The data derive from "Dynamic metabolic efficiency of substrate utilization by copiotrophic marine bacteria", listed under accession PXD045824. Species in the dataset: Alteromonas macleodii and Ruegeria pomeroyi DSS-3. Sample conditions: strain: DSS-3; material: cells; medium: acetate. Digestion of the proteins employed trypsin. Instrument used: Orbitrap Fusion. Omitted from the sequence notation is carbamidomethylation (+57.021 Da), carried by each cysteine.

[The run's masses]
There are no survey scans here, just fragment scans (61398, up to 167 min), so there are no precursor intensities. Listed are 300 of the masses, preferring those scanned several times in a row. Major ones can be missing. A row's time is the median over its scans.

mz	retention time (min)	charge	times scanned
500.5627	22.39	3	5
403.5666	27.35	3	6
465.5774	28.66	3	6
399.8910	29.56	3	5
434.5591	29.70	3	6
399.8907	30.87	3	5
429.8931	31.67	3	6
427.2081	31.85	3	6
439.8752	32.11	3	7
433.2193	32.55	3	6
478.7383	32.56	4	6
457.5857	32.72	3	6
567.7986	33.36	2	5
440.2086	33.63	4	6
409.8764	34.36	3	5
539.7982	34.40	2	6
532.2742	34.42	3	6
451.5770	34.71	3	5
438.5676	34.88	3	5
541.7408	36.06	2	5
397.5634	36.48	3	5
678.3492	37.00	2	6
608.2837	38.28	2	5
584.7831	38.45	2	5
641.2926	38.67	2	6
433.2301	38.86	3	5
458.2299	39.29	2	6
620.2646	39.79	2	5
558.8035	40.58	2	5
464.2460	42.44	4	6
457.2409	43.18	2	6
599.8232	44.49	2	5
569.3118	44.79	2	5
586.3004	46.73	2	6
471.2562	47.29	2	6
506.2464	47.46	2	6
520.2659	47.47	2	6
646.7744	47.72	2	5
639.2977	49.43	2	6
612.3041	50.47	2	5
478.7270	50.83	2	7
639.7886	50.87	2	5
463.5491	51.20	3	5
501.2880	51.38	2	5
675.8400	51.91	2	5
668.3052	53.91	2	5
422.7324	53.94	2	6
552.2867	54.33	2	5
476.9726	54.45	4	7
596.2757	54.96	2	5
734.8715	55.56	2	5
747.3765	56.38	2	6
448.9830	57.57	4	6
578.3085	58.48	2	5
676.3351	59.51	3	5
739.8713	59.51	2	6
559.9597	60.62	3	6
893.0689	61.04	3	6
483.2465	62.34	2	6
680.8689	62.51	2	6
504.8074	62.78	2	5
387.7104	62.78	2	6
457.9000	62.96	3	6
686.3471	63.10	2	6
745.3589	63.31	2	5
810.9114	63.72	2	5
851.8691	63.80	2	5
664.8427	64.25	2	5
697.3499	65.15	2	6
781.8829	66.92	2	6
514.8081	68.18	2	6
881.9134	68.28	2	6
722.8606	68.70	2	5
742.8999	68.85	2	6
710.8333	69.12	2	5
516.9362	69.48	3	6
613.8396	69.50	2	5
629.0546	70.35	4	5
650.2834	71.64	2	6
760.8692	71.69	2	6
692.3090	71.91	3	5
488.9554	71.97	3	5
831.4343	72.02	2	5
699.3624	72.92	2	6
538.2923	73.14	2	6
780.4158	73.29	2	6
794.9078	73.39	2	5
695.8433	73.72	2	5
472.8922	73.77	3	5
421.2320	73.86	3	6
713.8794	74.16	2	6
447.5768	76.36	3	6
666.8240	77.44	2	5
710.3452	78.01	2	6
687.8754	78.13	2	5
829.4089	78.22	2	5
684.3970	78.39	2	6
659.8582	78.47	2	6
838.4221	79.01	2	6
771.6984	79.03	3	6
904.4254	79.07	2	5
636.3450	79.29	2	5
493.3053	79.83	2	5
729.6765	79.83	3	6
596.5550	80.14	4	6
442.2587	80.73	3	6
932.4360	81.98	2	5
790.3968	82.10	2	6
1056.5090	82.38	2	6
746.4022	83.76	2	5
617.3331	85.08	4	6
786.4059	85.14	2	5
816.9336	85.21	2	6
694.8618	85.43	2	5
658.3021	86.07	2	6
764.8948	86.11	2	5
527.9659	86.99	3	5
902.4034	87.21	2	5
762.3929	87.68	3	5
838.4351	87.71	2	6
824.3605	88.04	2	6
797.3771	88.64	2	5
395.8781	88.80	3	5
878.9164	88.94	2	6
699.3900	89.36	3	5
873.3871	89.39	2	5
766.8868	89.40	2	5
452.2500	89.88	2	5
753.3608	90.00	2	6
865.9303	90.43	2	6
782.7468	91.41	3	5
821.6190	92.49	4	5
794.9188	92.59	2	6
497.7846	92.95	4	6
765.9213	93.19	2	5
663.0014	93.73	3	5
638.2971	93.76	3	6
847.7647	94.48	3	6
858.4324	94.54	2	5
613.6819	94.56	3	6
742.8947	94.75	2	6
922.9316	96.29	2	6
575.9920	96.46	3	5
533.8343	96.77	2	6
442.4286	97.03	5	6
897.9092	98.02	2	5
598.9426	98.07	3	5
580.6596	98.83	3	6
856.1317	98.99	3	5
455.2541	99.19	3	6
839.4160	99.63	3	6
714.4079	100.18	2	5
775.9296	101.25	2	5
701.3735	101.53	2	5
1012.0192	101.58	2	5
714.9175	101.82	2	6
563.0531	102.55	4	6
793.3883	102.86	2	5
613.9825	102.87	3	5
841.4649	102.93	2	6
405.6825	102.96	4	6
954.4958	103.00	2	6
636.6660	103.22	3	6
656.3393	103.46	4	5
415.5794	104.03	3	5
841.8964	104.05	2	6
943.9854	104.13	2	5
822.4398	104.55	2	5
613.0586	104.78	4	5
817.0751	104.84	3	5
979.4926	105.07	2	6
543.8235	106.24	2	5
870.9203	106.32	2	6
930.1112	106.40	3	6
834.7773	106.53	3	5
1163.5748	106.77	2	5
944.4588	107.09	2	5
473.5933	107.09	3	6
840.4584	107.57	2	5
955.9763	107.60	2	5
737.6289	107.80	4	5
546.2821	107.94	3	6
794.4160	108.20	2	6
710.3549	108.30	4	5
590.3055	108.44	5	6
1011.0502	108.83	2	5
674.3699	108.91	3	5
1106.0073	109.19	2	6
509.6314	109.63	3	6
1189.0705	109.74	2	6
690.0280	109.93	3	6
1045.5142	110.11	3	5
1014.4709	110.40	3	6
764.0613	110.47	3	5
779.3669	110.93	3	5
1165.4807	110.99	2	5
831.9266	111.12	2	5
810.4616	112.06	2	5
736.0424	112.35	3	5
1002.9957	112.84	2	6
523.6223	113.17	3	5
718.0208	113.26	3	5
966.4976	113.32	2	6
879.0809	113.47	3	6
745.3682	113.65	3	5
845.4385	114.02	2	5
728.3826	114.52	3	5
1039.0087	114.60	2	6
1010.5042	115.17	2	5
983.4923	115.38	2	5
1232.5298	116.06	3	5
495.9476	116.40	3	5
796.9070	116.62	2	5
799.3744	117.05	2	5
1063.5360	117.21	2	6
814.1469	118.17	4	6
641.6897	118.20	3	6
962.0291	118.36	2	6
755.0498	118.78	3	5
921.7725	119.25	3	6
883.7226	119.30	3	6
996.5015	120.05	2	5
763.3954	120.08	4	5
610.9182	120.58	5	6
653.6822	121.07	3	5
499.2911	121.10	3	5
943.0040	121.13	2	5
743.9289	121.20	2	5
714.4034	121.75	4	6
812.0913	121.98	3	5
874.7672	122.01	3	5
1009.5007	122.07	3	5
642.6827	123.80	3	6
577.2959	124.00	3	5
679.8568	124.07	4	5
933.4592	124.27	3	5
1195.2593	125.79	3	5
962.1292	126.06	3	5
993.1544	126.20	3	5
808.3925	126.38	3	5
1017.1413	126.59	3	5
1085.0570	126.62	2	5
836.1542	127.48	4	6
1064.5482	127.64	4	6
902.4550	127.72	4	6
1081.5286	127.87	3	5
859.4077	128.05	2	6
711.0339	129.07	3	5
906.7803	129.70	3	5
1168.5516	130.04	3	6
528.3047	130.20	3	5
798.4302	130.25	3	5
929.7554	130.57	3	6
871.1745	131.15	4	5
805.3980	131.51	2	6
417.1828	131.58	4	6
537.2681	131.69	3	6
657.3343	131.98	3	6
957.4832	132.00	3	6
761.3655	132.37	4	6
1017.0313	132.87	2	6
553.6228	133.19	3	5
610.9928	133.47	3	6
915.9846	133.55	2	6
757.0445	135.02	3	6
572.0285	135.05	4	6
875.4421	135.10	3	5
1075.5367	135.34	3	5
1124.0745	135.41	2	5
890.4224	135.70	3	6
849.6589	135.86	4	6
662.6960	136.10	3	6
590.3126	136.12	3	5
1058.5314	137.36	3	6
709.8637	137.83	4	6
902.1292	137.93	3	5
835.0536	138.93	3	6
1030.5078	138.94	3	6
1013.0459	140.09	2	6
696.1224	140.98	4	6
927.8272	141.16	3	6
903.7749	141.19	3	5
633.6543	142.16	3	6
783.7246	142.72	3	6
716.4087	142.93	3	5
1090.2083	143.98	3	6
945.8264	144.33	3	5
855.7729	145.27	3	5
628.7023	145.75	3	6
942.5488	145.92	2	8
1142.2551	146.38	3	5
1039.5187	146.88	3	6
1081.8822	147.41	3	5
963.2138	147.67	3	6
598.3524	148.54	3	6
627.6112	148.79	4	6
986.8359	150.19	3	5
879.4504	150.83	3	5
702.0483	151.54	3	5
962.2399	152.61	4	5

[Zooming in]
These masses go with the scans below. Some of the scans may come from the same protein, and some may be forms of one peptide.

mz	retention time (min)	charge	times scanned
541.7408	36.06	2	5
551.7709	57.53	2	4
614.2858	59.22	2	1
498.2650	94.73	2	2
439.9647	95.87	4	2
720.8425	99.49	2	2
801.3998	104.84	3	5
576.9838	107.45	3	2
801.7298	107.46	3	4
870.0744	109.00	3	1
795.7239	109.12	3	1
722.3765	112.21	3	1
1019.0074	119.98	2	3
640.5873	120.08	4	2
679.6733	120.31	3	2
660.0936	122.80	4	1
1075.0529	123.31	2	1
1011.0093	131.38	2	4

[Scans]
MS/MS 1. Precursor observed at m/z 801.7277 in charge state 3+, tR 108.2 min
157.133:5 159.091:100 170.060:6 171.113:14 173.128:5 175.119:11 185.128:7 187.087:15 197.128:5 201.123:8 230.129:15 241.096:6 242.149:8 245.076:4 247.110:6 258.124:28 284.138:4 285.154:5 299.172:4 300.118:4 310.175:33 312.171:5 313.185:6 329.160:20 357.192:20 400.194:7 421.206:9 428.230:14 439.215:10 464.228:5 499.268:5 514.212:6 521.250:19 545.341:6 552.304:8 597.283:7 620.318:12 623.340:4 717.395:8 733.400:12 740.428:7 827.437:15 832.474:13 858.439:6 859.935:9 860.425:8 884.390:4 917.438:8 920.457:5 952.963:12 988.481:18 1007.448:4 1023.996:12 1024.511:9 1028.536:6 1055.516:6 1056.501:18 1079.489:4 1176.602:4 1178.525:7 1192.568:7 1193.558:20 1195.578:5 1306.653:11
Peak assignments: y(2) +YK at 310.175; y(3) +E at 439.215; y(4) +L at 552.304; y(5) +A at 623.340; y(5)^2 at 312.171; y(7) +GF at 827.437; y(10) +GGN[Deamidated] at 1056.501; y(11) +H at 1193.558; y(11)^2 at 597.283; y(12) +I at 1306.653; y(16)^2 at 859.935; y(17)^2 +D at 917.438; y(18)^2 +A at 952.963; y(19)^2 +A at 988.481; y(20)^2 +A at 1023.996; b(2) +VA at 171.113; b(3) +W at 357.192; b(4) +A at 428.230; b(5) +A at 499.268; y(3)-H2O at 421.206; int(AL-CO) at 157.133; int(AL) at 185.128; int(AW-CO) at 230.129; int(LQ) at 242.149; int(AW) at 258.124; int(NGL) at 285.154; int(GLQ) at 299.172; int(AWA) at 329.160; immonium W at 159.091
Peptide: VAWAAADNGLQIHGGN[Deamidated]GFALEYK, 0.95

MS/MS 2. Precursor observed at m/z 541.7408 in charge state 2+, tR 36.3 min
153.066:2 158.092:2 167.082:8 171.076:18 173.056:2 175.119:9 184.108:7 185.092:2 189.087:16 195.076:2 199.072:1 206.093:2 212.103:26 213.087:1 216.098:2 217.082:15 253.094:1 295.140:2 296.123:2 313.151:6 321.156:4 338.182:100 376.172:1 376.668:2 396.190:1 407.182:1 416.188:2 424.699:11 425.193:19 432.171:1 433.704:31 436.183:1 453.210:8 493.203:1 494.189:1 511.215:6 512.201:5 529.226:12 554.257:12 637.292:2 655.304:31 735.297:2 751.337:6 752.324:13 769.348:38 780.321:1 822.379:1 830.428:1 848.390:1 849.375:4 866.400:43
Peak assignments: y(1) +R at 175.119; y(2) +Y at 338.182; y(3) +D at 453.210; y(4) +T at 554.257; y(5) +T at 655.304; y(6) +N at 769.348; y(7) +P at 866.400; y(7)^2 at 433.704; b(2) +TD at 217.082; b(5) +PNT at 529.226; y(1)-NH3 at 158.092; y(2)-NH3 at 321.156; y(3)-NH3 at 436.183; y(5)-H2O at 637.292; y(6)-H2O at 751.337; y(6)-NH3 at 752.324; y(6)-H2O^2 at 376.172; y(6)-NH3^2 at 376.668; y(7)-H2O at 848.390; y(7)-NH3 at 849.375; y(7)-H2O^2 at 424.699; y(7)-NH3^2 at 425.193; b(2)-H2O at 199.072; b(3)-H2O at 296.123; b(5)-H2O at 511.215; b(5)-NH3 at 512.201; a(2) at 189.087; int(PN-CO) at 184.108; int(DP-CO) at 185.092; int(PN) at 212.103; int(DP) at 213.087; int(NT) at 216.098; int(PNT-H2O) at 295.140; int(PNT) at 313.151; int(NTTD) at 432.171
Peptide: TDPNTTDYR, 0.99

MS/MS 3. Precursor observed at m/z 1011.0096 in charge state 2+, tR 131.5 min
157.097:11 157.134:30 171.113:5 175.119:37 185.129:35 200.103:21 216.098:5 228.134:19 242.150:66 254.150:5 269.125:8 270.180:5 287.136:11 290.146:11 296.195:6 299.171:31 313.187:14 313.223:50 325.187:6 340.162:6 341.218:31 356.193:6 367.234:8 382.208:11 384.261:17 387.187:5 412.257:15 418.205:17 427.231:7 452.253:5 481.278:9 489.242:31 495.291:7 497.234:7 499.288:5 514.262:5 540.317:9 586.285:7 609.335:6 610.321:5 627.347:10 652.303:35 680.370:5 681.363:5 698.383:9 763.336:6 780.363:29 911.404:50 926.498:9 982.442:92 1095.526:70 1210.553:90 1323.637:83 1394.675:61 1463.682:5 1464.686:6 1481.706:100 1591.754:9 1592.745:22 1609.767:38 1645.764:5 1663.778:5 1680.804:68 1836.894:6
Peak assignments: y(1) +R at 175.119; y(2) +D at 290.146; y(3) +Q at 418.205; y(4) +A at 489.242; y(5) +Y at 652.303; y(6) +Q at 780.363; y(7) +M at 911.404; y(8) +A at 982.442; y(9) +I at 1095.526; y(10) +D at 1210.553; y(11) +L at 1323.637; y(12) +A at 1394.675; y(13) +S at 1481.706; y(14) +Q at 1609.767; y(15) +A at 1680.804; y(17) +GV at 1836.894; b(2) +AI at 185.129; b(3) +G at 242.150; b(4) +V at 341.218; b(5) +A at 412.257; b(6) +Q at 540.317; b(7) +S at 627.347; b(8) +A at 698.383; b(10) +LD at 926.498; y(6)-NH3 at 763.336; y(13)-NH3 at 1464.686; y(14)-H2O at 1591.754; y(14)-NH3 at 1592.745; y(15)-NH3 at 1663.778; b(7)-H2O at 609.335; b(7)-NH3 at 610.321; b(8)-H2O at 680.370; b(8)-NH3 at 681.363; a(2) at 157.134; a(4) at 313.223; a(5) at 384.261; int(GV) at 157.097; int(IG) at 171.113; int(AQ) at 200.103; int(QS) at 216.098; int(GVA) at 228.134; int(AQS-H2O) at 269.125; int(IGV) at 270.180; int(AQS) at 287.136; int(VAQ) at 299.171; int(GVAQ) at 356.193; int(SALD) at 387.187
Peptide: AIGVAQSALDIAMQYAQDR, 0.99

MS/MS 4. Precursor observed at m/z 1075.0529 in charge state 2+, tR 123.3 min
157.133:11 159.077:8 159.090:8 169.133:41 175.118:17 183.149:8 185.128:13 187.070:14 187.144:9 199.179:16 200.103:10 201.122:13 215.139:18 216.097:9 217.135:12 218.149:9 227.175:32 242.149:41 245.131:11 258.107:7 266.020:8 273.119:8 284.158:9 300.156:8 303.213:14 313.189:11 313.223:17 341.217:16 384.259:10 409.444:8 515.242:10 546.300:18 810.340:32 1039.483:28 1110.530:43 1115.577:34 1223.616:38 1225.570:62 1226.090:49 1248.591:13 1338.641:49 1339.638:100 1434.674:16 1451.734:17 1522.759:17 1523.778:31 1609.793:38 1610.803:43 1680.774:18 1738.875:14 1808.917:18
Compared with scan 3, the neutral mass is about 128.09 Da heavier. The peaks in common include scan 3's b(2), b(3) and b(4). Moved by the same mass: scan 3's y(1) to 303.213 (y(2) here), y(3) to 546.300 (y(4) here), y(8) to 1110.530 (y(9) here), y(9) to 1223.616 (y(10) here), y(10) to 1338.641 (y(11) here).
Peak assignments: y(2) +RK at 303.213; y(4) +QD at 546.300; y(9) at 1110.530; y(10) +I at 1223.616; y(11) +D at 1338.641; y(12) +L at 1451.734; y(13) +A at 1522.759; y(14) +S at 1609.793; b(2) +AI at 185.128; b(3) +G at 242.149; b(4) +V at 341.217; a(2) at 157.133; a(4) at 313.223; int(ALD) at 300.156; y(14) 13C at 1610.803
Peptide: AIGVAQSALDIAMQYAQDRK, 0.99

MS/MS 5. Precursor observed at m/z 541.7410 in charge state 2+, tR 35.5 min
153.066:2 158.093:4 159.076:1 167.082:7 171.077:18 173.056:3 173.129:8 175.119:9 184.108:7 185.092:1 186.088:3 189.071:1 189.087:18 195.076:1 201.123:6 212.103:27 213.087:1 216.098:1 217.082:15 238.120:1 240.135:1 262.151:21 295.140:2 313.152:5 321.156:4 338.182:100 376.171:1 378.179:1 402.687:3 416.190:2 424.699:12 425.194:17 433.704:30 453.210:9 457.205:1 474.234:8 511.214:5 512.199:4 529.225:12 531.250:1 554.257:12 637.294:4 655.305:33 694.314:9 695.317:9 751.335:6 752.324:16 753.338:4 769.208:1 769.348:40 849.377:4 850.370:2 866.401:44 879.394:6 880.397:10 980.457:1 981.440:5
Same precursor as scan 2. Shared peaks include scan 2's y(1), y(2), y(3), y(4), y(5), y(6), y(7) and y(7)^2.
Peak assignments: y(1) +R at 175.119; y(2) +Y at 338.182; y(3) +D at 453.210; y(4) +T at 554.257; y(5) +T at 655.305; y(6) +N at 769.348; y(7) +P at 866.401; y(7)^2 at 433.704; b(2) +TD at 217.082; b(5) +PNT at 529.225; y(1)-NH3 at 158.093; y(2)-NH3 at 321.156; y(5)-H2O at 637.294; y(6)-H2O at 751.335; y(6)-NH3 at 752.324; y(6)-H2O^2 at 376.171; y(7)-NH3 at 849.377; y(7)-H2O^2 at 424.699; y(7)-NH3^2 at 425.194; b(5)-H2O at 511.214; b(5)-NH3 at 512.199; a(2) at 189.087; int(PN-CO) at 184.108; int(DP-CO) at 185.092; int(PN) at 212.103; int(DP) at 213.087; int(NT) at 216.098; int(PNT-H2O) at 295.140; int(PNT) at 313.152
Peptide: TDPNTTDYR, 0.99

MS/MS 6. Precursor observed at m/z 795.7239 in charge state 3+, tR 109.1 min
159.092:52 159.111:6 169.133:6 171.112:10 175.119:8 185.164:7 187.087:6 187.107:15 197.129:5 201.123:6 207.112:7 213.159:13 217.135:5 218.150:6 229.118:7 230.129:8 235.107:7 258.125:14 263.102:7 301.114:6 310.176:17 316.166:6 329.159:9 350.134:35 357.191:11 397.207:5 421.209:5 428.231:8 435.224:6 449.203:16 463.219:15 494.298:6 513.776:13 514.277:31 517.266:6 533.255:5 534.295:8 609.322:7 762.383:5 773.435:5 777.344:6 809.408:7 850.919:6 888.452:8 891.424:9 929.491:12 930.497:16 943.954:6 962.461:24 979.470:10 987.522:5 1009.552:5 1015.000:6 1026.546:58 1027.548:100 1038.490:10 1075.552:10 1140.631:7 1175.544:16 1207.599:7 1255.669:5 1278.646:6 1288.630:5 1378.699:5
Peak assignments: y(2) +YK at 310.176; y(10) at 1038.490; y(11) +H at 1175.544; y(12) +I at 1288.630; y(16)^2 at 850.919; y(18)^2 +AD at 943.954; y(19)^2 +A at 979.470; y(20)^2 +A at 1015.000; b(2) +VA at 171.112; b(3) +W at 357.191; b(4) +A at 428.231; y(3)-H2O at 421.209; y(4)-H2O at 534.295; y(7)-H2O at 809.408; int(ADN) at 301.114; int(AWA) at 329.159; immonium W at 159.092
Peptide: VAWAAADNGLQIHGGN[Ammonia-loss]GFALEYK, 0.35

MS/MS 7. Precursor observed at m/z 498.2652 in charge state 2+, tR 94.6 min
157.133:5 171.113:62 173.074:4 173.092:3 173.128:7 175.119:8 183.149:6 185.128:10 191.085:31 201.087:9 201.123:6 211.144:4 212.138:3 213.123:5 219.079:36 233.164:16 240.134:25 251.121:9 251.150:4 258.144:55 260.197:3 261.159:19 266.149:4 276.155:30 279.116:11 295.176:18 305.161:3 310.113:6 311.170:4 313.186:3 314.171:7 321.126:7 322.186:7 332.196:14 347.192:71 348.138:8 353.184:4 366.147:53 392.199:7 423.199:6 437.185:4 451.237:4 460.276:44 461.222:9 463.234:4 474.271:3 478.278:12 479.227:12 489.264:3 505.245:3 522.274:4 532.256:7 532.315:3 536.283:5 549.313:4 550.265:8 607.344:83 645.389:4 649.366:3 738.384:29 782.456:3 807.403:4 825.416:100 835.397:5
Peak assignments: y(2) +EK at 276.155; y(3) +A at 347.192; y(4) +L at 460.276; y(5) +F at 607.344; y(6) +M at 738.384; y(7) +S at 825.416; b(2) +GL at 171.113; b(3) +S at 258.144; y(7)-H2O at 807.403; b(3)-H2O at 240.134; int(LA-CO) at 157.133; int(AE-CO) at 173.092; int(LS-CO) at 173.128; int(LA) at 185.128; int(SM-CO) at 191.085; int(AE) at 201.087; int(LS) at 201.123; int(SM) at 219.079; int(FL-CO) at 233.164; int(MF-CO) at 251.121; int(FL) at 261.159; int(MF) at 279.116; int(LAE) at 314.171; int(FLA) at 332.196; int(SMF-H2O) at 348.138; int(SMF) at 366.147; int(MFL) at 392.199; int(MFLA) at 463.234
Peptide: GLSMFLAEK, 0.99
Another precursor seems to contribute: HGDIILKPLYGNGGAGVFR (4+), giving y(1) at 175.119; b(3) at 310.113; y(2) at 322.186; b(4) at 423.199; y(4) at 478.278; b(5) at 536.283; y(5) at 549.313; b(6) at 649.366

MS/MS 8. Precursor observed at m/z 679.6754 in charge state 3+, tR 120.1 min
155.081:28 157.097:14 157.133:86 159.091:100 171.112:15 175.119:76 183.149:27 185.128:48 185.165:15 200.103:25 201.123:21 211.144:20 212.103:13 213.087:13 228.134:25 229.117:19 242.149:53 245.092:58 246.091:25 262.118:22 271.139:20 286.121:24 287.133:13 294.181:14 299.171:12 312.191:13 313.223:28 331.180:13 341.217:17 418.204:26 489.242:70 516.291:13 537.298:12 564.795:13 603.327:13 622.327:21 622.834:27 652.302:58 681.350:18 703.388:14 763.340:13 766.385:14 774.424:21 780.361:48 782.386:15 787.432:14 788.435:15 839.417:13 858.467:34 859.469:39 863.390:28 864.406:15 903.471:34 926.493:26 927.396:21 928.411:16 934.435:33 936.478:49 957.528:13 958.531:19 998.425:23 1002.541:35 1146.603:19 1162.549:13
Relative to scan 3, this peptide measures about 16.00 Da heavier. The peaks in common include that scan's b(3), b(4), b(10), y(1), y(3), y(4), y(5) and y(6). Shifted by that mass: scan 3's y(7) to 927.396, y(8) to 998.425.
Peak assignments: y(1) +R at 175.119; y(3) +QD at 418.204; y(4) +A at 489.242; y(5) +Y at 652.302; y(6) +Q at 780.361; y(7) +M[Oxidation] at 927.396; y(8) +A at 998.425; b(2) +AI at 185.128; b(3) +G at 242.149; b(4) +V at 341.217; b(10) at 926.493; y(6)-NH3 at 763.340; y(8)-CH4SO at 934.435; y(10)-CH4SO at 1162.549; b(8)-NH3 at 681.350; a(2) at 157.133; a(4) at 313.223; int(GVA) at 228.134; int(AQS) at 287.133; int(VAQ) at 299.171
Peptide: AIGVAQSALDIAM[Oxidation]QYAQDR, 0.99

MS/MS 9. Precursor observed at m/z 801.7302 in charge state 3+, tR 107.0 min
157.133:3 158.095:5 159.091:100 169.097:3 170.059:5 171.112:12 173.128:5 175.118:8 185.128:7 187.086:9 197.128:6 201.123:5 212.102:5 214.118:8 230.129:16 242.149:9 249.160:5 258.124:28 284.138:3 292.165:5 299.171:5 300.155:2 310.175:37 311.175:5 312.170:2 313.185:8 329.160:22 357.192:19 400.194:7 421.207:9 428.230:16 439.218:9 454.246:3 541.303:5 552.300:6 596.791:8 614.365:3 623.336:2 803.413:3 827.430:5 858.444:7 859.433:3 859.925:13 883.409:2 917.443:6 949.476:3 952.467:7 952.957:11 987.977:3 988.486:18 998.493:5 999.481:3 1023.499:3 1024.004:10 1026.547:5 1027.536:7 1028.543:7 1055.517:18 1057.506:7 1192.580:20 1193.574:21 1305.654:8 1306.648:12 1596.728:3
The same precursor as scan 1. A modification may sit on another residue here, which would move the fragments between the two sites. Shared peaks include scan 1's y(5), y(5)^2, y(7), y(16)^2, y(17)^2, y(18)^2, y(19)^2 and y(20)^2.
Peak assignments: y(2) +YK at 310.175; y(3) +E at 439.218; y(4) +L at 552.300; y(5) +A at 623.336; y(5)^2 at 312.170; y(7) +GF at 827.430; y(9) +GN at 998.493; y(10) +G at 1055.517; y(11) +H at 1192.580; y(11)^2 at 596.791; y(12) +I at 1305.654; y(16)^2 at 859.925; y(17)^2 +D at 917.443; y(18)^2 +A at 952.957; y(19)^2 +A at 988.486; y(20)^2 +A at 1024.004; b(2) +VA at 171.112; b(3) +W at 357.192; b(4) +A at 428.230; y(2)-H2O at 292.165; y(3)-H2O at 421.207; int(AL-CO) at 157.133; int(AL) at 185.128; int(AAA) at 214.118; int(AW-CO) at 230.129; int(LQ) at 242.149; int(AW) at 258.124; int(GLQ) at 299.171; int(AWA) at 329.160; int(AWAA) at 400.194; immonium W at 159.091; y(11) 13C at 1193.574
Peptide: VAWAAADN[Deamidated]GLQIHGGNGFALEYK, 0.95

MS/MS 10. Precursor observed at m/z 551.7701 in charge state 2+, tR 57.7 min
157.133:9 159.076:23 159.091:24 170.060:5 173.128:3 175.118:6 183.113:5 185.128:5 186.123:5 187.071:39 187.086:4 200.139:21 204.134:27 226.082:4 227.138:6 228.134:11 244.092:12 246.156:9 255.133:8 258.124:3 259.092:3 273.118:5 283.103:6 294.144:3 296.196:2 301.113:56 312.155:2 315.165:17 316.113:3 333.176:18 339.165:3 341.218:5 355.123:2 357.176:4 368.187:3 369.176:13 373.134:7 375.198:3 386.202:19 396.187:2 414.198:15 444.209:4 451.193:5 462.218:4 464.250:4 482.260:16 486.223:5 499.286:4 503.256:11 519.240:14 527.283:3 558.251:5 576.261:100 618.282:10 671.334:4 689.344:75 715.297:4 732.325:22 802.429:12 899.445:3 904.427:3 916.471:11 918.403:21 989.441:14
Peak assignments: y(2) +GK at 204.134; y(3) +E at 333.176; y(4) +E at 462.218; y(5) +G at 519.240; y(6) +G at 576.261; y(7) +L at 689.344; y(8) +L at 802.429; y(9) +N at 916.471; b(2) +GE at 187.071; b(3) +N at 301.113; b(4) +L at 414.198; b(5) +L at 527.283; y(2)-H2O at 186.123; y(3)-H2O at 315.165; y(4)-H2O at 444.209; y(6)-H2O at 558.251; y(7)-H2O at 671.334; y(9)-NH3 at 899.445; b(3)-H2O at 283.103; b(4)-H2O at 396.187; a(2) at 159.076; a(3) at 273.118; a(4) at 386.202; a(5) at 499.286; int(NL-CO) at 200.139; int(EN-H2O) at 226.082; int(NL) at 228.134; int(EN) at 244.092; int(EE) at 259.092; int(GEE) at 316.113; int(ENL-H2O) at 339.165; int(NLL) at 341.218; int(ENL) at 357.176; int(GGEE) at 373.134
Peptide: GENLLGGEEGK, 0.99

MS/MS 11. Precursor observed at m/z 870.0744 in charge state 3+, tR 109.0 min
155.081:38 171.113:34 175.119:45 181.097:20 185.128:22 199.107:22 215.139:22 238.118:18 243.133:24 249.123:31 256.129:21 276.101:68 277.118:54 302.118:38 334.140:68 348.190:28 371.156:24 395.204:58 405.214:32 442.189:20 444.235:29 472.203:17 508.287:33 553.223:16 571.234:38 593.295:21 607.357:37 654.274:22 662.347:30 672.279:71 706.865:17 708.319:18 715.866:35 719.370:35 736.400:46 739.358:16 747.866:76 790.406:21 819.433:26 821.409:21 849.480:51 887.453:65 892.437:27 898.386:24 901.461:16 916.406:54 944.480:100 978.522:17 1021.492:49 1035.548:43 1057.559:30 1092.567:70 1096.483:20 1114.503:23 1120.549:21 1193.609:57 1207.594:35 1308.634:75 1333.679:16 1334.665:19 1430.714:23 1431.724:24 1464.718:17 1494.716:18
Peak assignments: y(1) +R at 175.119; y(3) +GY at 395.204; y(4) +L at 508.287; y(5) +V at 607.357; y(6) +E at 736.400; y(7) +I at 849.480; y(8) +E at 978.522; y(9) +G at 1035.548; y(10) +G at 1092.567; y(11) +T at 1193.609; y(14) +PGM[Oxidation] at 1494.716; y(14)^2 at 747.866; b(2) +TP at 199.107; b(3) +G at 256.129; b(5) +TD at 472.203; b(7) +AE at 672.279; b(9) +PF at 916.406; b(11) +PT at 1114.503; y(6)-NH3 at 719.370; y(13)-CH4SO at 1333.679; y(14)-CH4SO^2 at 715.866; y(14)-NH3^2 at 739.358; b(2)-H2O at 181.097; b(3)-H2O at 238.118; b(7)-H2O at 654.274; b(9)-H2O at 898.386; b(11)-H2O at 1096.483; a(2) at 171.113; int(PG) at 155.081; int(EI-CO) at 215.139; int(EI) at 243.133; int(PGM[Oxidation]) at 302.118; int(PGTD) at 371.156; int(PGTDA) at 442.189; int(PGTDAE) at 571.234
Peptide: TPGTDAEPFPTPGM[Oxidation]TGGEIEVLGYR, 0.98

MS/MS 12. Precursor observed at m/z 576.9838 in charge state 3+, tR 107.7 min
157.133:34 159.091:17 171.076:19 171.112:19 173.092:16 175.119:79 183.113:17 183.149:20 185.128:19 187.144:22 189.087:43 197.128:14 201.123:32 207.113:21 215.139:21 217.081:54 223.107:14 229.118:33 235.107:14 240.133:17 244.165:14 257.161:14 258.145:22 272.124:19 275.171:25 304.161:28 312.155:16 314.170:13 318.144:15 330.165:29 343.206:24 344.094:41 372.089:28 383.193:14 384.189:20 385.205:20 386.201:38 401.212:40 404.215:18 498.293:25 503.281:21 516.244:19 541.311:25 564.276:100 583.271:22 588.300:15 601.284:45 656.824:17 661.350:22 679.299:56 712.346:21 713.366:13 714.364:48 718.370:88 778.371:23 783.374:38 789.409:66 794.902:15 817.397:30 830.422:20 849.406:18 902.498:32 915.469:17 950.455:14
Peak assignments: y(2) +QK at 275.171; y(3) +E at 404.215; y(4) +V at 503.281; y(6) +GT at 661.350; y(7) +G at 718.370; y(8) +A at 789.409; y(9) +I at 902.498; b(2) +SE at 217.081; b(3) +I at 330.165; b(6) +AAE at 601.284; b(7) +L at 714.364; y(2)-H2O at 257.161; y(2)-NH3 at 258.145; y(3)-H2O at 386.201; b(3)-H2O at 312.155; b(4)-H2O at 383.193; b(6)-H2O at 583.271; a(2) at 189.087; int(AAE) at 272.124; int(EIA) at 314.170; int(EIAA) at 385.205
Peptide: SEIAAELIIAGGTVEQK, 0.99
Another precursor seems to contribute: FSTLVDITAVDYPER (3+), giving y(1) at 175.119; b(2) at 235.107; y(2) at 304.161; y(3) at 401.212; y(4) at 564.276; y(5) at 679.299; y(6) at 778.371; y(7) at 849.406; y(8) at 950.455

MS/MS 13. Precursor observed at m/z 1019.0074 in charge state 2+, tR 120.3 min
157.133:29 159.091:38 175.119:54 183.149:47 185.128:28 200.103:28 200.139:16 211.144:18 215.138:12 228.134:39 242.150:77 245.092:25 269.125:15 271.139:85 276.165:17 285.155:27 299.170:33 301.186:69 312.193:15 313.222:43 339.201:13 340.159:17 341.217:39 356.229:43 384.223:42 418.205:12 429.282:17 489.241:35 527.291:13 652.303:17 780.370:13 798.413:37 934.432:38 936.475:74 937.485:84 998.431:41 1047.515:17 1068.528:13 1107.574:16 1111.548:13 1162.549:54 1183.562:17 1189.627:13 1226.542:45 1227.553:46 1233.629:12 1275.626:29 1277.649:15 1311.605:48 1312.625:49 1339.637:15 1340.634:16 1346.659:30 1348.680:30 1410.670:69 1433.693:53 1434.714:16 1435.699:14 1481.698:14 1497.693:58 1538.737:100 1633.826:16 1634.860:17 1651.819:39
Same neutral mass as scan 8, at another charge and at about the same time. Recurring here: that scan's b(3), b(4), y(1), y(3), y(4), y(5), y(6) and y(8).
Peak assignments: y(1) +R at 175.119; y(3) +QD at 418.205; y(4) +A at 489.241; y(5) +Y at 652.303; y(6) +Q at 780.370; y(8) +AM[Oxidation] at 998.431; y(10) +DI at 1226.542; y(11) +L at 1339.637; y(12) +A at 1410.670; y(13) +S at 1497.693; b(2) +AI at 185.128; b(3) +G at 242.150; b(4) +V at 341.217; y(8)-CH4SO at 934.432; y(9)-CH4SO at 1047.515; y(10)-CH4SO at 1162.549; y(11)-CH4SO at 1275.626; y(12)-CH4SO at 1346.659; y(13)-CH4SO at 1433.693; a(2) at 157.133; a(4) at 313.222; int(GVA) at 228.134; int(VAQ) at 299.170; y(10) 13C at 1227.553; y(11) 13C at 1340.634
Peptide: AIGVAQSALDIAM[Oxidation]QYAQDR, 0.99

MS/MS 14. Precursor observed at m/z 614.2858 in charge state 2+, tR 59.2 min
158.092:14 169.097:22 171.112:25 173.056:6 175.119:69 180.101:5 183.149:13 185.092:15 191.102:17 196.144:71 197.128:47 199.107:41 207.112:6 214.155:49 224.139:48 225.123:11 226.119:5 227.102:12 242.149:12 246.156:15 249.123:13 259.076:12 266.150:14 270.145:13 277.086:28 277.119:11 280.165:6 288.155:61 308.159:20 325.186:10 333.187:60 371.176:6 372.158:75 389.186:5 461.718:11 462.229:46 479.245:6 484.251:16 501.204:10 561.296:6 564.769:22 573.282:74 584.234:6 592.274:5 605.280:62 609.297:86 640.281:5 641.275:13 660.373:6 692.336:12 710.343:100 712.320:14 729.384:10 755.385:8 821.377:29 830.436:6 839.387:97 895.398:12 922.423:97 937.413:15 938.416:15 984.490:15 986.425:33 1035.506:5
Peak assignments: y(1) +R at 175.119; y(2) +A at 246.156; y(3) +S at 333.187; y(4) +E at 462.229; y(5) +F at 609.297; y(6) +T at 710.343; y(7) +E at 839.387; y(8) +M[Oxidation] at 986.425; b(2) +QL at 242.149; b(3) +M[Oxidation] at 389.186; y(1)-NH3 at 158.092; y(5)-NH3 at 592.274; y(6)-H2O at 692.336; y(7)-H2O at 821.377; y(8)-CH4SO at 922.423; y(9)-CH4SO at 1035.506; b(2)-H2O at 224.139; b(2)-NH3 at 225.123; b(3)-CH4SO at 325.186; b(3)-H2O at 371.176; b(3)-NH3 at 372.158; b(4)-NH3 at 501.204; a(2) at 214.155; precursor-H2O^2 at 605.280; int(TF) at 249.123; int(M[Oxidation]E-H2O) at 259.076; int(M[Oxidation]E) at 277.086; int(FE) at 277.119
Peptide: QLM[Oxidation]ETFESAR, 0.99

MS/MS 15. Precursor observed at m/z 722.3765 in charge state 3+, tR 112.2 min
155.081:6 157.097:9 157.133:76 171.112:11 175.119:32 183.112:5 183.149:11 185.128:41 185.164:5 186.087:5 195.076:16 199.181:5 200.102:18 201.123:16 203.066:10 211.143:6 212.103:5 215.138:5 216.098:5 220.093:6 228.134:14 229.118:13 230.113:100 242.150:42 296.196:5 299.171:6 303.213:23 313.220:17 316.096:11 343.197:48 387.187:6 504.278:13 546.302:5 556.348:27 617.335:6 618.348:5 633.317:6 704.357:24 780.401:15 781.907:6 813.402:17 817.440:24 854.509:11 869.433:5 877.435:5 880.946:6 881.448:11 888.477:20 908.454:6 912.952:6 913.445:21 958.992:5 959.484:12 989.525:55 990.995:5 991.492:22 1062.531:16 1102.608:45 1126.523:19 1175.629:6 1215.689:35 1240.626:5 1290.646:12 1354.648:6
Against scan 4, the neutral mass is about 16.02 Da heavier. Recurring here: that scan's b(2), b(3), y(2) and y(4). Moved by the same mass: scan 4's y(9) to 1126.523, y(11) to 1354.648.
Peak assignments: y(2) +RK at 303.213; y(4) +QD at 546.302; y(5) +A at 617.335; y(6) +Y at 780.401; y(7) +Q at 908.454; y(9) +AM[Oxidation] at 1126.523; y(11) +DI at 1354.648; y(14)^2 +SAL at 813.402; y(15)^2 +Q at 877.435; y(16)^2 +A at 912.952; y(18)^2 +GV at 990.995; b(2) +AI at 185.128; b(3) +G at 242.150; y(8)-CH4SO at 991.492; y(9)-CH4SO at 1062.531; y(11)-CH4SO at 1290.646; y(16)-CH4SO^2 at 880.946; y(18)-CH4SO^2 at 958.992; b(13)-NH3 at 1240.626; a(2) at 157.133; int(GVA) at 228.134; int(VAQ) at 299.171; int(SALD) at 387.187; y(16)-CH4SO^2 13C at 881.448
Peptide: AIGVAQSALDIAM[Oxidation]QYAQDRK, 0.90
Another precursor seems to contribute: TQIITALAEISER (2+), giving y(1) at 175.119; b(2) at 230.113; b(3) at 343.197; y(4) at 504.278; y(5) at 633.317; y(6) at 704.357; y(7) at 817.440; y(8) at 888.477; y(9) at 989.525; y(10) at 1102.608; y(11) at 1215.689

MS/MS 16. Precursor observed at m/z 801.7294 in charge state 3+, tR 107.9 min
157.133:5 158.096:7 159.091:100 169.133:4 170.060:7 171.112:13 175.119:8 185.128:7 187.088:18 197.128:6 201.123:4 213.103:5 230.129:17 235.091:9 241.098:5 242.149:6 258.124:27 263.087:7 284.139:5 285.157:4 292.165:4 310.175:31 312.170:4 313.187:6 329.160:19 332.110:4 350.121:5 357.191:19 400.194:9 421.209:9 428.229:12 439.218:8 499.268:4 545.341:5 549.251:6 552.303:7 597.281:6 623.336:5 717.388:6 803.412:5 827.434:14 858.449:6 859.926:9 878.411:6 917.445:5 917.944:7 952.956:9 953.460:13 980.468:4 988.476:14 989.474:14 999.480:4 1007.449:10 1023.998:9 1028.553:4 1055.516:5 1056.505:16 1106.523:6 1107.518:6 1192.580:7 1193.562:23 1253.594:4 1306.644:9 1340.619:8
Same precursor as scan 9. A modification may sit on another residue here, which would move the fragments between the two sites. Shared peaks include scan 9's y(5), y(5)^2, y(7), y(16)^2, y(17)^2, y(18)^2, y(19)^2 and y(20)^2.
Peak assignments: y(2) +YK at 310.175; y(3) +E at 439.218; y(4) +L at 552.303; y(5) +A at 623.336; y(5)^2 at 312.170; y(7) +GF at 827.434; y(9) +GN[Deamidated] at 999.480; y(10) +G at 1056.505; y(11) +H at 1193.562; y(11)^2 at 597.281; y(12) +I at 1306.644; y(16)^2 at 859.926; y(17)^2 +D at 917.445; y(18)^2 +A at 952.956; y(19)^2 +A at 988.476; y(20)^2 +A at 1023.998; b(2) +VA at 171.112; b(3) +W at 357.191; b(4) +A at 428.229; b(5) +A at 499.268; y(2)-H2O at 292.165; y(3)-H2O at 421.209; int(AL-CO) at 157.133; int(AL) at 185.128; int(AW-CO) at 230.129; int(LQ) at 242.149; int(AW) at 258.124; int(NGL) at 285.157; int(AWA) at 329.160; immonium W at 159.091; y(17)^2 13C at 917.944; y(18)^2 13C at 953.460
Peptide: VAWAAADNGLQIHGGN[Deamidated]GFALEYK, 0.98

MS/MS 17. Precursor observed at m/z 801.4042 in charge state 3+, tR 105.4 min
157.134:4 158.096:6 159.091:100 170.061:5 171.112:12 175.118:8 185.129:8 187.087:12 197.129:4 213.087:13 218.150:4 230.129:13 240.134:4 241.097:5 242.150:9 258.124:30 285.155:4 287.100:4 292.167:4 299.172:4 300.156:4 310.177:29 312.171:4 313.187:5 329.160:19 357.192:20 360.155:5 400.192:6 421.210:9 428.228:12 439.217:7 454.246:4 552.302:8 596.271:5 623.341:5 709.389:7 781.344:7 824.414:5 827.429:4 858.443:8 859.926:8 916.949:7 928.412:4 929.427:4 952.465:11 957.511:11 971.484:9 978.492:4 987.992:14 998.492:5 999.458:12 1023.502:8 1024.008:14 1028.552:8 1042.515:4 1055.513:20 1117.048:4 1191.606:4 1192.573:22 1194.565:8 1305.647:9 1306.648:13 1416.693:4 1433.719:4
Relative to scan 1, the neutral mass is about 0.97 Da lighter. Recurring here: scan 1's b(3), b(4), y(2), y(3), y(4), y(5), y(5)^2 and y(7). Shifted by that mass, divided by the ion's charge: that scan's y(10) to 1055.513, y(11) to 1192.573, y(17)^2 to 916.949, y(18)^2 to 952.465, y(19)^2 to 987.992.
Peak assignments: y(2) +YK at 310.177; y(3) +E at 439.217; y(4) +L at 552.302; y(5) +A at 623.341; y(5)^2 at 312.171; y(7) +GF at 827.429; y(9) +GN at 998.492; y(10) +G at 1055.513; y(11) +H at 1192.573; y(12) +I at 1305.647; y(13) +Q at 1433.719; y(17)^2 at 916.949; y(18)^2 +A at 952.465; y(19)^2 +A at 987.992; y(20)^2 +A at 1023.502; b(2) +VA at 171.112; b(3) +W at 357.192; b(4) +A at 428.228; y(2)-H2O at 292.167; y(3)-H2O at 421.210; y(13)-NH3 at 1416.693; int(AL-CO) at 157.134; int(AL) at 185.129; int(AW-CO) at 230.129; int(LQ) at 242.150; int(AW) at 258.124; int(NGL) at 285.155; int(DNG) at 287.100; int(GLQ) at 299.172; int(AWA) at 329.160; immonium W at 159.091; y(20)^2 13C at 1024.008; y(12) 13C at 1306.648
Peptide: VAWAAADNGLQIHGGNGFALEYK, 0.99

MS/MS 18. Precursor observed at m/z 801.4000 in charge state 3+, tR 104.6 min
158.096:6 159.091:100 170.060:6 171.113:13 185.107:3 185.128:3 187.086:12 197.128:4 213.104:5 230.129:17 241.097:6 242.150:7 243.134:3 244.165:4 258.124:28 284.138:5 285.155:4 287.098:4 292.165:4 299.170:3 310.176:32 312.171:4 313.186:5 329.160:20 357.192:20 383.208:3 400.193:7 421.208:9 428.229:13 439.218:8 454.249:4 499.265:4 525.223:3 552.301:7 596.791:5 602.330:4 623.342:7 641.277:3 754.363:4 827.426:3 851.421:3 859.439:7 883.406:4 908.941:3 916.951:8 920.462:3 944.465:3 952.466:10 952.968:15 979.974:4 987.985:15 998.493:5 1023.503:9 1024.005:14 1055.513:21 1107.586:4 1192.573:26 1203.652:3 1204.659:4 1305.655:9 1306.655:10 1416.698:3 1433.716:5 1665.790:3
Same precursor as scan 17. The peaks in common include scan 17's y(10), y(11), y(12), y(13), y(17)^2, y(18)^2, y(19)^2 and y(20)^2.
Peak assignments: y(2) +YK at 310.176; y(3) +E at 439.218; y(4) +L at 552.301; y(5) +A at 623.342; y(5)^2 at 312.171; y(7) +GF at 827.426; y(9) +GN at 998.493; y(10) +G at 1055.513; y(11) +H at 1192.573; y(11)^2 at 596.791; y(12) +I at 1305.655; y(13) +Q at 1433.716; y(16)^2 +NGL at 859.439; y(17)^2 +D at 916.951; y(18)^2 +A at 952.466; y(19)^2 +A at 987.985; y(20)^2 +A at 1023.503; b(2) +VA at 171.113; b(3) +W at 357.192; b(4) +A at 428.229; b(5) +A at 499.265; y(2)-H2O at 292.165; y(3)-H2O at 421.208; y(13)-NH3 at 1416.698; int(AL) at 185.128; int(AW-CO) at 230.129; int(LQ) at 242.150; int(LE) at 243.134; int(AW) at 258.124; int(NGL) at 285.155; int(DNG) at 287.098; int(GLQ) at 299.170; int(AWA) at 329.160; immonium W at 159.091; y(18)^2 13C at 952.968; y(20)^2 13C at 1024.005; y(12) 13C at 1306.655
Peptide: VAWAAADNGLQIHGGNGFALEYK, 0.99

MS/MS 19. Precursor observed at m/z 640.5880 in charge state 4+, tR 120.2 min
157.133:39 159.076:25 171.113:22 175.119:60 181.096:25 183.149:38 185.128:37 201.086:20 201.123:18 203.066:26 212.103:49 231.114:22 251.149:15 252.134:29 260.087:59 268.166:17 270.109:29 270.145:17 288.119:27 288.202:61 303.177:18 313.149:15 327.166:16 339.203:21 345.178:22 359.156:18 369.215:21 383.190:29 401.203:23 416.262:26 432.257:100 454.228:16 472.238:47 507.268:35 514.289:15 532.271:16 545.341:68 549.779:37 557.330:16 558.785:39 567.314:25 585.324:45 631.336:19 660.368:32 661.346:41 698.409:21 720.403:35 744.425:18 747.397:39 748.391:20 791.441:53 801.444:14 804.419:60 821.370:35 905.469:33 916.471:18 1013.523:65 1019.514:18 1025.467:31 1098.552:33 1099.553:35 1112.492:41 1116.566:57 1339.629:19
Peak assignments: y(1) +R at 175.119; y(2) +L at 288.202; y(4) +GS at 432.257; y(5) +L at 545.341; y(6) +D at 660.368; y(7) +S at 747.397; y(8) +G at 804.419; y(9) +T at 905.469; y(10) +N at 1019.514; y(11) +P at 1116.566; y(11)^2 at 558.785; b(2) +IA at 185.128; b(5) +SAE at 472.238; b(6) +I at 585.324; b(7) +L at 698.409; y(11)-H2O at 1098.552; y(11)-H2O^2 at 549.779; b(5)-H2O at 454.228; b(6)-H2O at 567.314; a(2) at 157.133; a(6) at 557.330; int(AS) at 159.076; int(AV) at 171.113; int(AE) at 201.086; int(SL) at 201.123; int(SD) at 203.066; int(PN) at 212.103; int(PTA-H2O) at 252.134; int(GSD) at 260.087; int(SAE-H2O) at 270.109; int(PTA) at 270.145; int(SAE) at 288.119; int(PNT) at 313.149; int(ASAE) at 359.156; int(PTAV) at 369.215; int(SAEI) at 401.203; y(11)-H2O 13C at 1099.553
Peptide: IASAEILPTAVFTEPNTGSDLGSLR, 0.98
Another precursor seems to contribute: HLLLGGEALPGDLVEDLR (3+), giving b(2) at 251.149; y(4) at 532.271; y(5) at 631.336; b(7) at 720.403; y(6) at 744.425; b(8) at 791.441; y(8) at 916.471; y(9) at 1013.523

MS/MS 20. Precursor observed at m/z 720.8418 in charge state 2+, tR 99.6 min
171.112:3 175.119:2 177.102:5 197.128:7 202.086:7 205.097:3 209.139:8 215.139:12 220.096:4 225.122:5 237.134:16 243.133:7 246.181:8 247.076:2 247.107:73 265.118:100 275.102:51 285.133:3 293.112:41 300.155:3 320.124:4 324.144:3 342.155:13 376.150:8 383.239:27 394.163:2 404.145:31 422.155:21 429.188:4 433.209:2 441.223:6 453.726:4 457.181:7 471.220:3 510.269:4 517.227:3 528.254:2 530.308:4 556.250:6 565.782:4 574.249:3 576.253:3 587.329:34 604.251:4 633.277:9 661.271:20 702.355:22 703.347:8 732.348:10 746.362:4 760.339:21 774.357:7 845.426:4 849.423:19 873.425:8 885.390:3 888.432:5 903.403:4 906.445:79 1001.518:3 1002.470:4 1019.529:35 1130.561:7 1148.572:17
Peak assignments: y(2) +VK at 246.181; y(3) +H at 383.239; y(4) +F at 530.308; y(5) +G at 587.329; y(6) +D at 702.355; y(7) +F at 849.423; y(8) +G at 906.445; y(8)^2 at 453.726; y(9) +L at 1019.529; y(9)^2 at 510.269; y(10) +E at 1148.572; b(2) +EY at 293.112; b(3) +E at 422.155; y(8)-H2O at 888.432; y(9)-H2O at 1001.518; y(10)-H2O at 1130.561; y(10)-H2O^2 at 565.782; b(2)-H2O at 275.102; b(3)-H2O at 404.145; b(4)-H2O at 517.227; b(5)-H2O at 574.249; a(2) at 265.118; a(3) at 394.163; int(LG) at 171.112; int(GF-CO) at 177.102; int(GF) at 205.097; int(HV-CO) at 209.139; int(EL-CO) at 215.139; int(EL-H2O) at 225.122; int(HV) at 237.134; int(EL) at 243.133; int(FH) at 285.133; int(ELG) at 300.155; int(GFD) at 320.124; int(GFH) at 342.155; int(LGFD) at 433.209; int(GFHV) at 441.223; int(DGFH) at 457.181
Peptide: EYELGFDGFHVK, 0.99

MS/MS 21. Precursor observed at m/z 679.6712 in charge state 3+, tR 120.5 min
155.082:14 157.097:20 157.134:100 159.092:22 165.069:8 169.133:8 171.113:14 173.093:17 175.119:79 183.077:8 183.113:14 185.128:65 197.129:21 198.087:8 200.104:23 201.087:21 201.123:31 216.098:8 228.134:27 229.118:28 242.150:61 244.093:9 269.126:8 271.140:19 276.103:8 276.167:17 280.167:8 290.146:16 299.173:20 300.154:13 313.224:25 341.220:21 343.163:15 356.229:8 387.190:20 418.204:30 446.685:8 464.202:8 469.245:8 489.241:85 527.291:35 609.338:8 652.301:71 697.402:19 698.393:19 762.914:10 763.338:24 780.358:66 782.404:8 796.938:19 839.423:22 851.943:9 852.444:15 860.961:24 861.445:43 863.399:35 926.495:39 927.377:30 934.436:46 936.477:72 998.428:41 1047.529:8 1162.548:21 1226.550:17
Same neutral mass as scan 13, in a different charge state and at about the same time. Shared peaks include scan 13's b(4), y(1), y(3), y(4), y(5), y(6), y(8) and y(10).
Peak assignments: y(1) +R at 175.119; y(2) +D at 290.146; y(3) +Q at 418.204; y(4) +A at 489.241; y(5) +Y at 652.301; y(6) +Q at 780.358; y(7)^2 +M[Oxidation] at 464.202; y(8) +A at 998.428; y(10) +DI at 1226.550; b(2) +AI at 185.128; b(3) +G at 242.150; b(4) +V at 341.220; b(10) at 926.495; y(6)-NH3 at 763.338; y(7)-CH4SO at 863.399; y(8)-CH4SO at 934.436; y(10)-CH4SO at 1162.548; b(7)-H2O at 609.338; a(2) at 157.134; a(4) at 313.224; int(GV) at 157.097; int(IG) at 171.113; int(QS-H2O) at 198.087; int(AQ) at 200.104; int(LD-CO) at 201.123; int(QS) at 216.098; int(GVA) at 228.134; int(LD) at 229.118; int(QD) at 244.093; int(M[Oxidation]Q) at 276.103; int(VAQ) at 299.173; int(ALD) at 300.154; int(SALD) at 387.190
Peptide: AIGVAQSALDIAM[Oxidation]QYAQDR, 0.99

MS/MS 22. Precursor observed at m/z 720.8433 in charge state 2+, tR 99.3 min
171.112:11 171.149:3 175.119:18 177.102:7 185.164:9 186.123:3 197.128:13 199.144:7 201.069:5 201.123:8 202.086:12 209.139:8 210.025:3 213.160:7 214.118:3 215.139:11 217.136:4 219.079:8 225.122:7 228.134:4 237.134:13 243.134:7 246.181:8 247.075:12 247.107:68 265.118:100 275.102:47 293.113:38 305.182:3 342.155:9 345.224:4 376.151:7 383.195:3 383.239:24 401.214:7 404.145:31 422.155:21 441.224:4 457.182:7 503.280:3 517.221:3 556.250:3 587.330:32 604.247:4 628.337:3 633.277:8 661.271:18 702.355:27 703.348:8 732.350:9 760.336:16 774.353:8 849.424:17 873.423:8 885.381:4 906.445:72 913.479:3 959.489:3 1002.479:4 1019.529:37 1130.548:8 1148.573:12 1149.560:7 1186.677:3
The same precursor as scan 20 and at about the same time. Recurring here: scan 20's y(2), y(3), y(5), y(6), y(7), y(8), y(9) and y(10).
Peak assignments: y(2) +VK at 246.181; y(3) +H at 383.239; y(5) +GF at 587.330; y(6) +D at 702.355; y(7) +F at 849.424; y(8) +G at 906.445; y(9) +L at 1019.529; y(10) +E at 1148.573; b(2) +EY at 293.113; b(3) +E at 422.155; b(2)-H2O at 275.102; b(3)-H2O at 404.145; a(2) at 265.118; int(LG) at 171.112; int(HV-CO) at 209.139; int(EL-CO) at 215.139; int(EL-H2O) at 225.122; int(HV) at 237.134; int(EL) at 243.134; int(GFH) at 342.155; int(GFHV) at 441.224; int(DGFH) at 457.182
Peptide: EYELGFDGFHVK, 0.99

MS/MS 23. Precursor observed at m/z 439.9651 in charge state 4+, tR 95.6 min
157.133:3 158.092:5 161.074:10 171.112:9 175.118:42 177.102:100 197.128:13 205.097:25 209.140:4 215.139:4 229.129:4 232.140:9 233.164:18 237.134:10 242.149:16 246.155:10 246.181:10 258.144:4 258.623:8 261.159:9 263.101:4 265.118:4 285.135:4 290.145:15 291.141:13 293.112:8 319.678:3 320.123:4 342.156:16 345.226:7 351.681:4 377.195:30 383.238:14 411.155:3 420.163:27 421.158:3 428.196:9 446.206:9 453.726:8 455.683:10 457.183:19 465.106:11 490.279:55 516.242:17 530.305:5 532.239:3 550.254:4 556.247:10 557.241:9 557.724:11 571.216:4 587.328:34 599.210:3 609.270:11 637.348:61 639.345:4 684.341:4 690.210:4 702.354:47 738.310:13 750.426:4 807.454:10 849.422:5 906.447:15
Compared with scan 22, the neutral mass is about 316.16 Da heavier. The peaks in common include that scan's y(2), y(3), y(5), y(6), y(7) and y(8). Moved by the same mass: that scan's b(2) to 609.270 (b(5) here), b(3) to 738.310 (b(6) here).
Peak assignments: y(2) +VK at 246.181; y(3) +H at 383.238; y(4) +F at 530.305; y(5) +G at 587.328; y(6) +D at 702.354; y(6)^2 at 351.681; y(7) +F at 849.422; y(8) +G at 906.447; y(8)^2 at 453.726; b(4) at 446.206; b(5) +Y at 609.270; b(6) +E at 738.310; y(6)-H2O at 684.341; b(4)-H2O at 428.196; a(2) at 161.074; int(GFD) at 320.123; int(GFH) at 342.156; int(DGFH) at 457.183
Peptide: GMKEYELGFDGFHVK, 0.99

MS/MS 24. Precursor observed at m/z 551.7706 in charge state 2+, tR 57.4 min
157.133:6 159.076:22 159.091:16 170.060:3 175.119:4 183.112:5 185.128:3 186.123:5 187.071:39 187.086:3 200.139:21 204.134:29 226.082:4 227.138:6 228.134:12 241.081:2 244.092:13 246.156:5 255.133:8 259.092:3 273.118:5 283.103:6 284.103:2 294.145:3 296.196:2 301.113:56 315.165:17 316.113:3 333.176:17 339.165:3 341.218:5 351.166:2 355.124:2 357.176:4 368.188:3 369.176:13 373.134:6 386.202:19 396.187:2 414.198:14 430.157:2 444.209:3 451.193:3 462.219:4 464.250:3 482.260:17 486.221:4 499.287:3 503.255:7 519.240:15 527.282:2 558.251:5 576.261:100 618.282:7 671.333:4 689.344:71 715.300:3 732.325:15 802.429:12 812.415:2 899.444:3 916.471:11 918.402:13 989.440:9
The same precursor as scan 10 and at about the same time. The peaks in common include scan 10's y(2), y(3), y(4), y(5), y(6), y(7), y(8) and y(9).
Peak assignments: y(2) +GK at 204.134; y(3) +E at 333.176; y(4) +E at 462.219; y(5) +G at 519.240; y(6) +G at 576.261; y(7) +L at 689.344; y(8) +L at 802.429; y(9) +N at 916.471; b(2) +GE at 187.071; b(3) +N at 301.113; b(4) +L at 414.198; b(5) +L at 527.282; y(2)-H2O at 186.123; y(3)-H2O at 315.165; y(4)-H2O at 444.209; y(6)-H2O at 558.251; y(7)-H2O at 671.333; y(9)-NH3 at 899.444; b(3)-H2O at 283.103; b(4)-H2O at 396.187; a(2) at 159.076; a(3) at 273.118; a(4) at 386.202; a(5) at 499.287; int(NL-CO) at 200.139; int(EN-H2O) at 226.082; int(NL) at 228.134; int(EE-H2O) at 241.081; int(EN) at 244.092; int(EE) at 259.092; int(GEE) at 316.113; int(ENL-H2O) at 339.165; int(NLL) at 341.218; int(ENL) at 357.176; int(GGEE) at 373.134
Peptide: GENLLGGEEGK, 0.99

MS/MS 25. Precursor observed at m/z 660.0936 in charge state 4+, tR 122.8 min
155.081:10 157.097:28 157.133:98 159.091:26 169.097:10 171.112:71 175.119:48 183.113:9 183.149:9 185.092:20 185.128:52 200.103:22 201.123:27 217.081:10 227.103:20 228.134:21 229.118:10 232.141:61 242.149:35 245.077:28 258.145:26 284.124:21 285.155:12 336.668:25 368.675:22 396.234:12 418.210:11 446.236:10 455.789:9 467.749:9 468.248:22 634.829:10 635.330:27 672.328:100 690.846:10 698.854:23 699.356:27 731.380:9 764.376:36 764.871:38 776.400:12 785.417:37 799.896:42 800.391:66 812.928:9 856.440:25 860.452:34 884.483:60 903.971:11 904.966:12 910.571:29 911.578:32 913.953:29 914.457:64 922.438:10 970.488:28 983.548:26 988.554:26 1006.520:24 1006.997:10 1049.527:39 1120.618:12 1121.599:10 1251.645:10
Compared with scan 3, the neutral mass is about 616.34 Da heavier. Shared peaks include scan 3's b(2), b(3) and y(1).
Peak assignments: y(1) +R at 175.119; y(2) +G at 232.141; y(6)^2 at 396.234; y(10)^2 at 634.829; y(11)^2 +Q at 698.854; y(12)^2 +M at 764.376; y(13)^2 +A at 799.896; y(14)^2 +I at 856.440; y(15)^2 +D at 913.953; y(16)^2 +L at 970.488; y(18)^2 +SA at 1049.527; b(2) +AI at 185.128; b(3) +G at 242.149; a(2) at 157.133; int(GVA) at 228.134; y(11)^2 13C at 699.356; y(12)^2 13C at 764.871; y(15)^2 13C at 914.457
Peptide: AIGVAQSALDIAMQYAQDRKQFGR, 0.99

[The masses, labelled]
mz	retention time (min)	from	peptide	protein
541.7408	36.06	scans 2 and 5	TDPNTTDYR	Isobutyryl-CoA dehydrogenase (Q5LVK7)
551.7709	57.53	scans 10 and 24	GENLLGGEEGK	Isobutyryl-CoA dehydrogenase (Q5LVK7)
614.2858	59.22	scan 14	QLM[Oxidation]ETFESAR	Isobutyryl-CoA dehydrogenase (Q5LVK7)
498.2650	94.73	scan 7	GLSMFLAEK	Isobutyryl-CoA dehydrogenase (Q5LVK7)
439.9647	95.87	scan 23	GMKEYELGFDGFHVK	Isobutyryl-CoA dehydrogenase (Q5LVK7)
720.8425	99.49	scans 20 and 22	EYELGFDGFHVK	Isobutyryl-CoA dehydrogenase (Q5LVK7)
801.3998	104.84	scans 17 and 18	VAWAAADNGLQIHGGNGFALEYK	Isobutyryl-CoA dehydrogenase (Q5LVK7)
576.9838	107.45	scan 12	SEIAAELIIAGGTVEQK	Isobutyryl-CoA dehydrogenase (Q5LVK7)
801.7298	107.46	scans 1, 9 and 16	VAWAAADNGLQIHGGN[Deamidated]GFALEYK	Isobutyryl-CoA dehydrogenase (Q5LVK7)
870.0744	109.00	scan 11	TPGTDAEPFPTPGM[Oxidation]TGGEIEVLGYR	Isobutyryl-CoA dehydrogenase (Q5LVK7)
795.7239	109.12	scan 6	VAWAAADNGLQIHGGN[Ammonia-loss]GFALEYK (only a guess)	Isobutyryl-CoA dehydrogenase (Q5LVK7), if the peptide is right
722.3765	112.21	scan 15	AIGVAQSALDIAM[Oxidation]QYAQDRK	Isobutyryl-CoA dehydrogenase (Q5LVK7)
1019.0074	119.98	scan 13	AIGVAQSALDIAM[Oxidation]QYAQDR	Isobutyryl-CoA dehydrogenase (Q5LVK7)
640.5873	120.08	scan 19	IASAEILPTAVFTEPNTGSDLGSLR	Isobutyryl-CoA dehydrogenase (Q5LVK7)
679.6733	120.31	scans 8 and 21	AIGVAQSALDIAM[Oxidation]QYAQDR	Isobutyryl-CoA dehydrogenase (Q5LVK7)
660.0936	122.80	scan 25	AIGVAQSALDIAMQYAQDRKQFGR	Isobutyryl-CoA dehydrogenase (Q5LVK7)
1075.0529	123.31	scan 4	AIGVAQSALDIAMQYAQDRK	Isobutyryl-CoA dehydrogenase (Q5LVK7)
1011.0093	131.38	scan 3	AIGVAQSALDIAMQYAQDR	Isobutyryl-CoA dehydrogenase (Q5LVK7)

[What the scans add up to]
- Scans 1, 2, 3, 4, 5, 7, 8, 9, 10, 11, 12, 13, 14, 15, 16, 17, 18, 19, 20, 21, 22, 23, 24 and 25: 13 peptides of Isobutyryl-CoA dehydrogenase (SPO0693, Q5LVK7). These scans cover residues 265-281, 288-312, 347-415, 419-428, 435-458 and 511-533 of its 564 residues. Scan 6 may belong here too.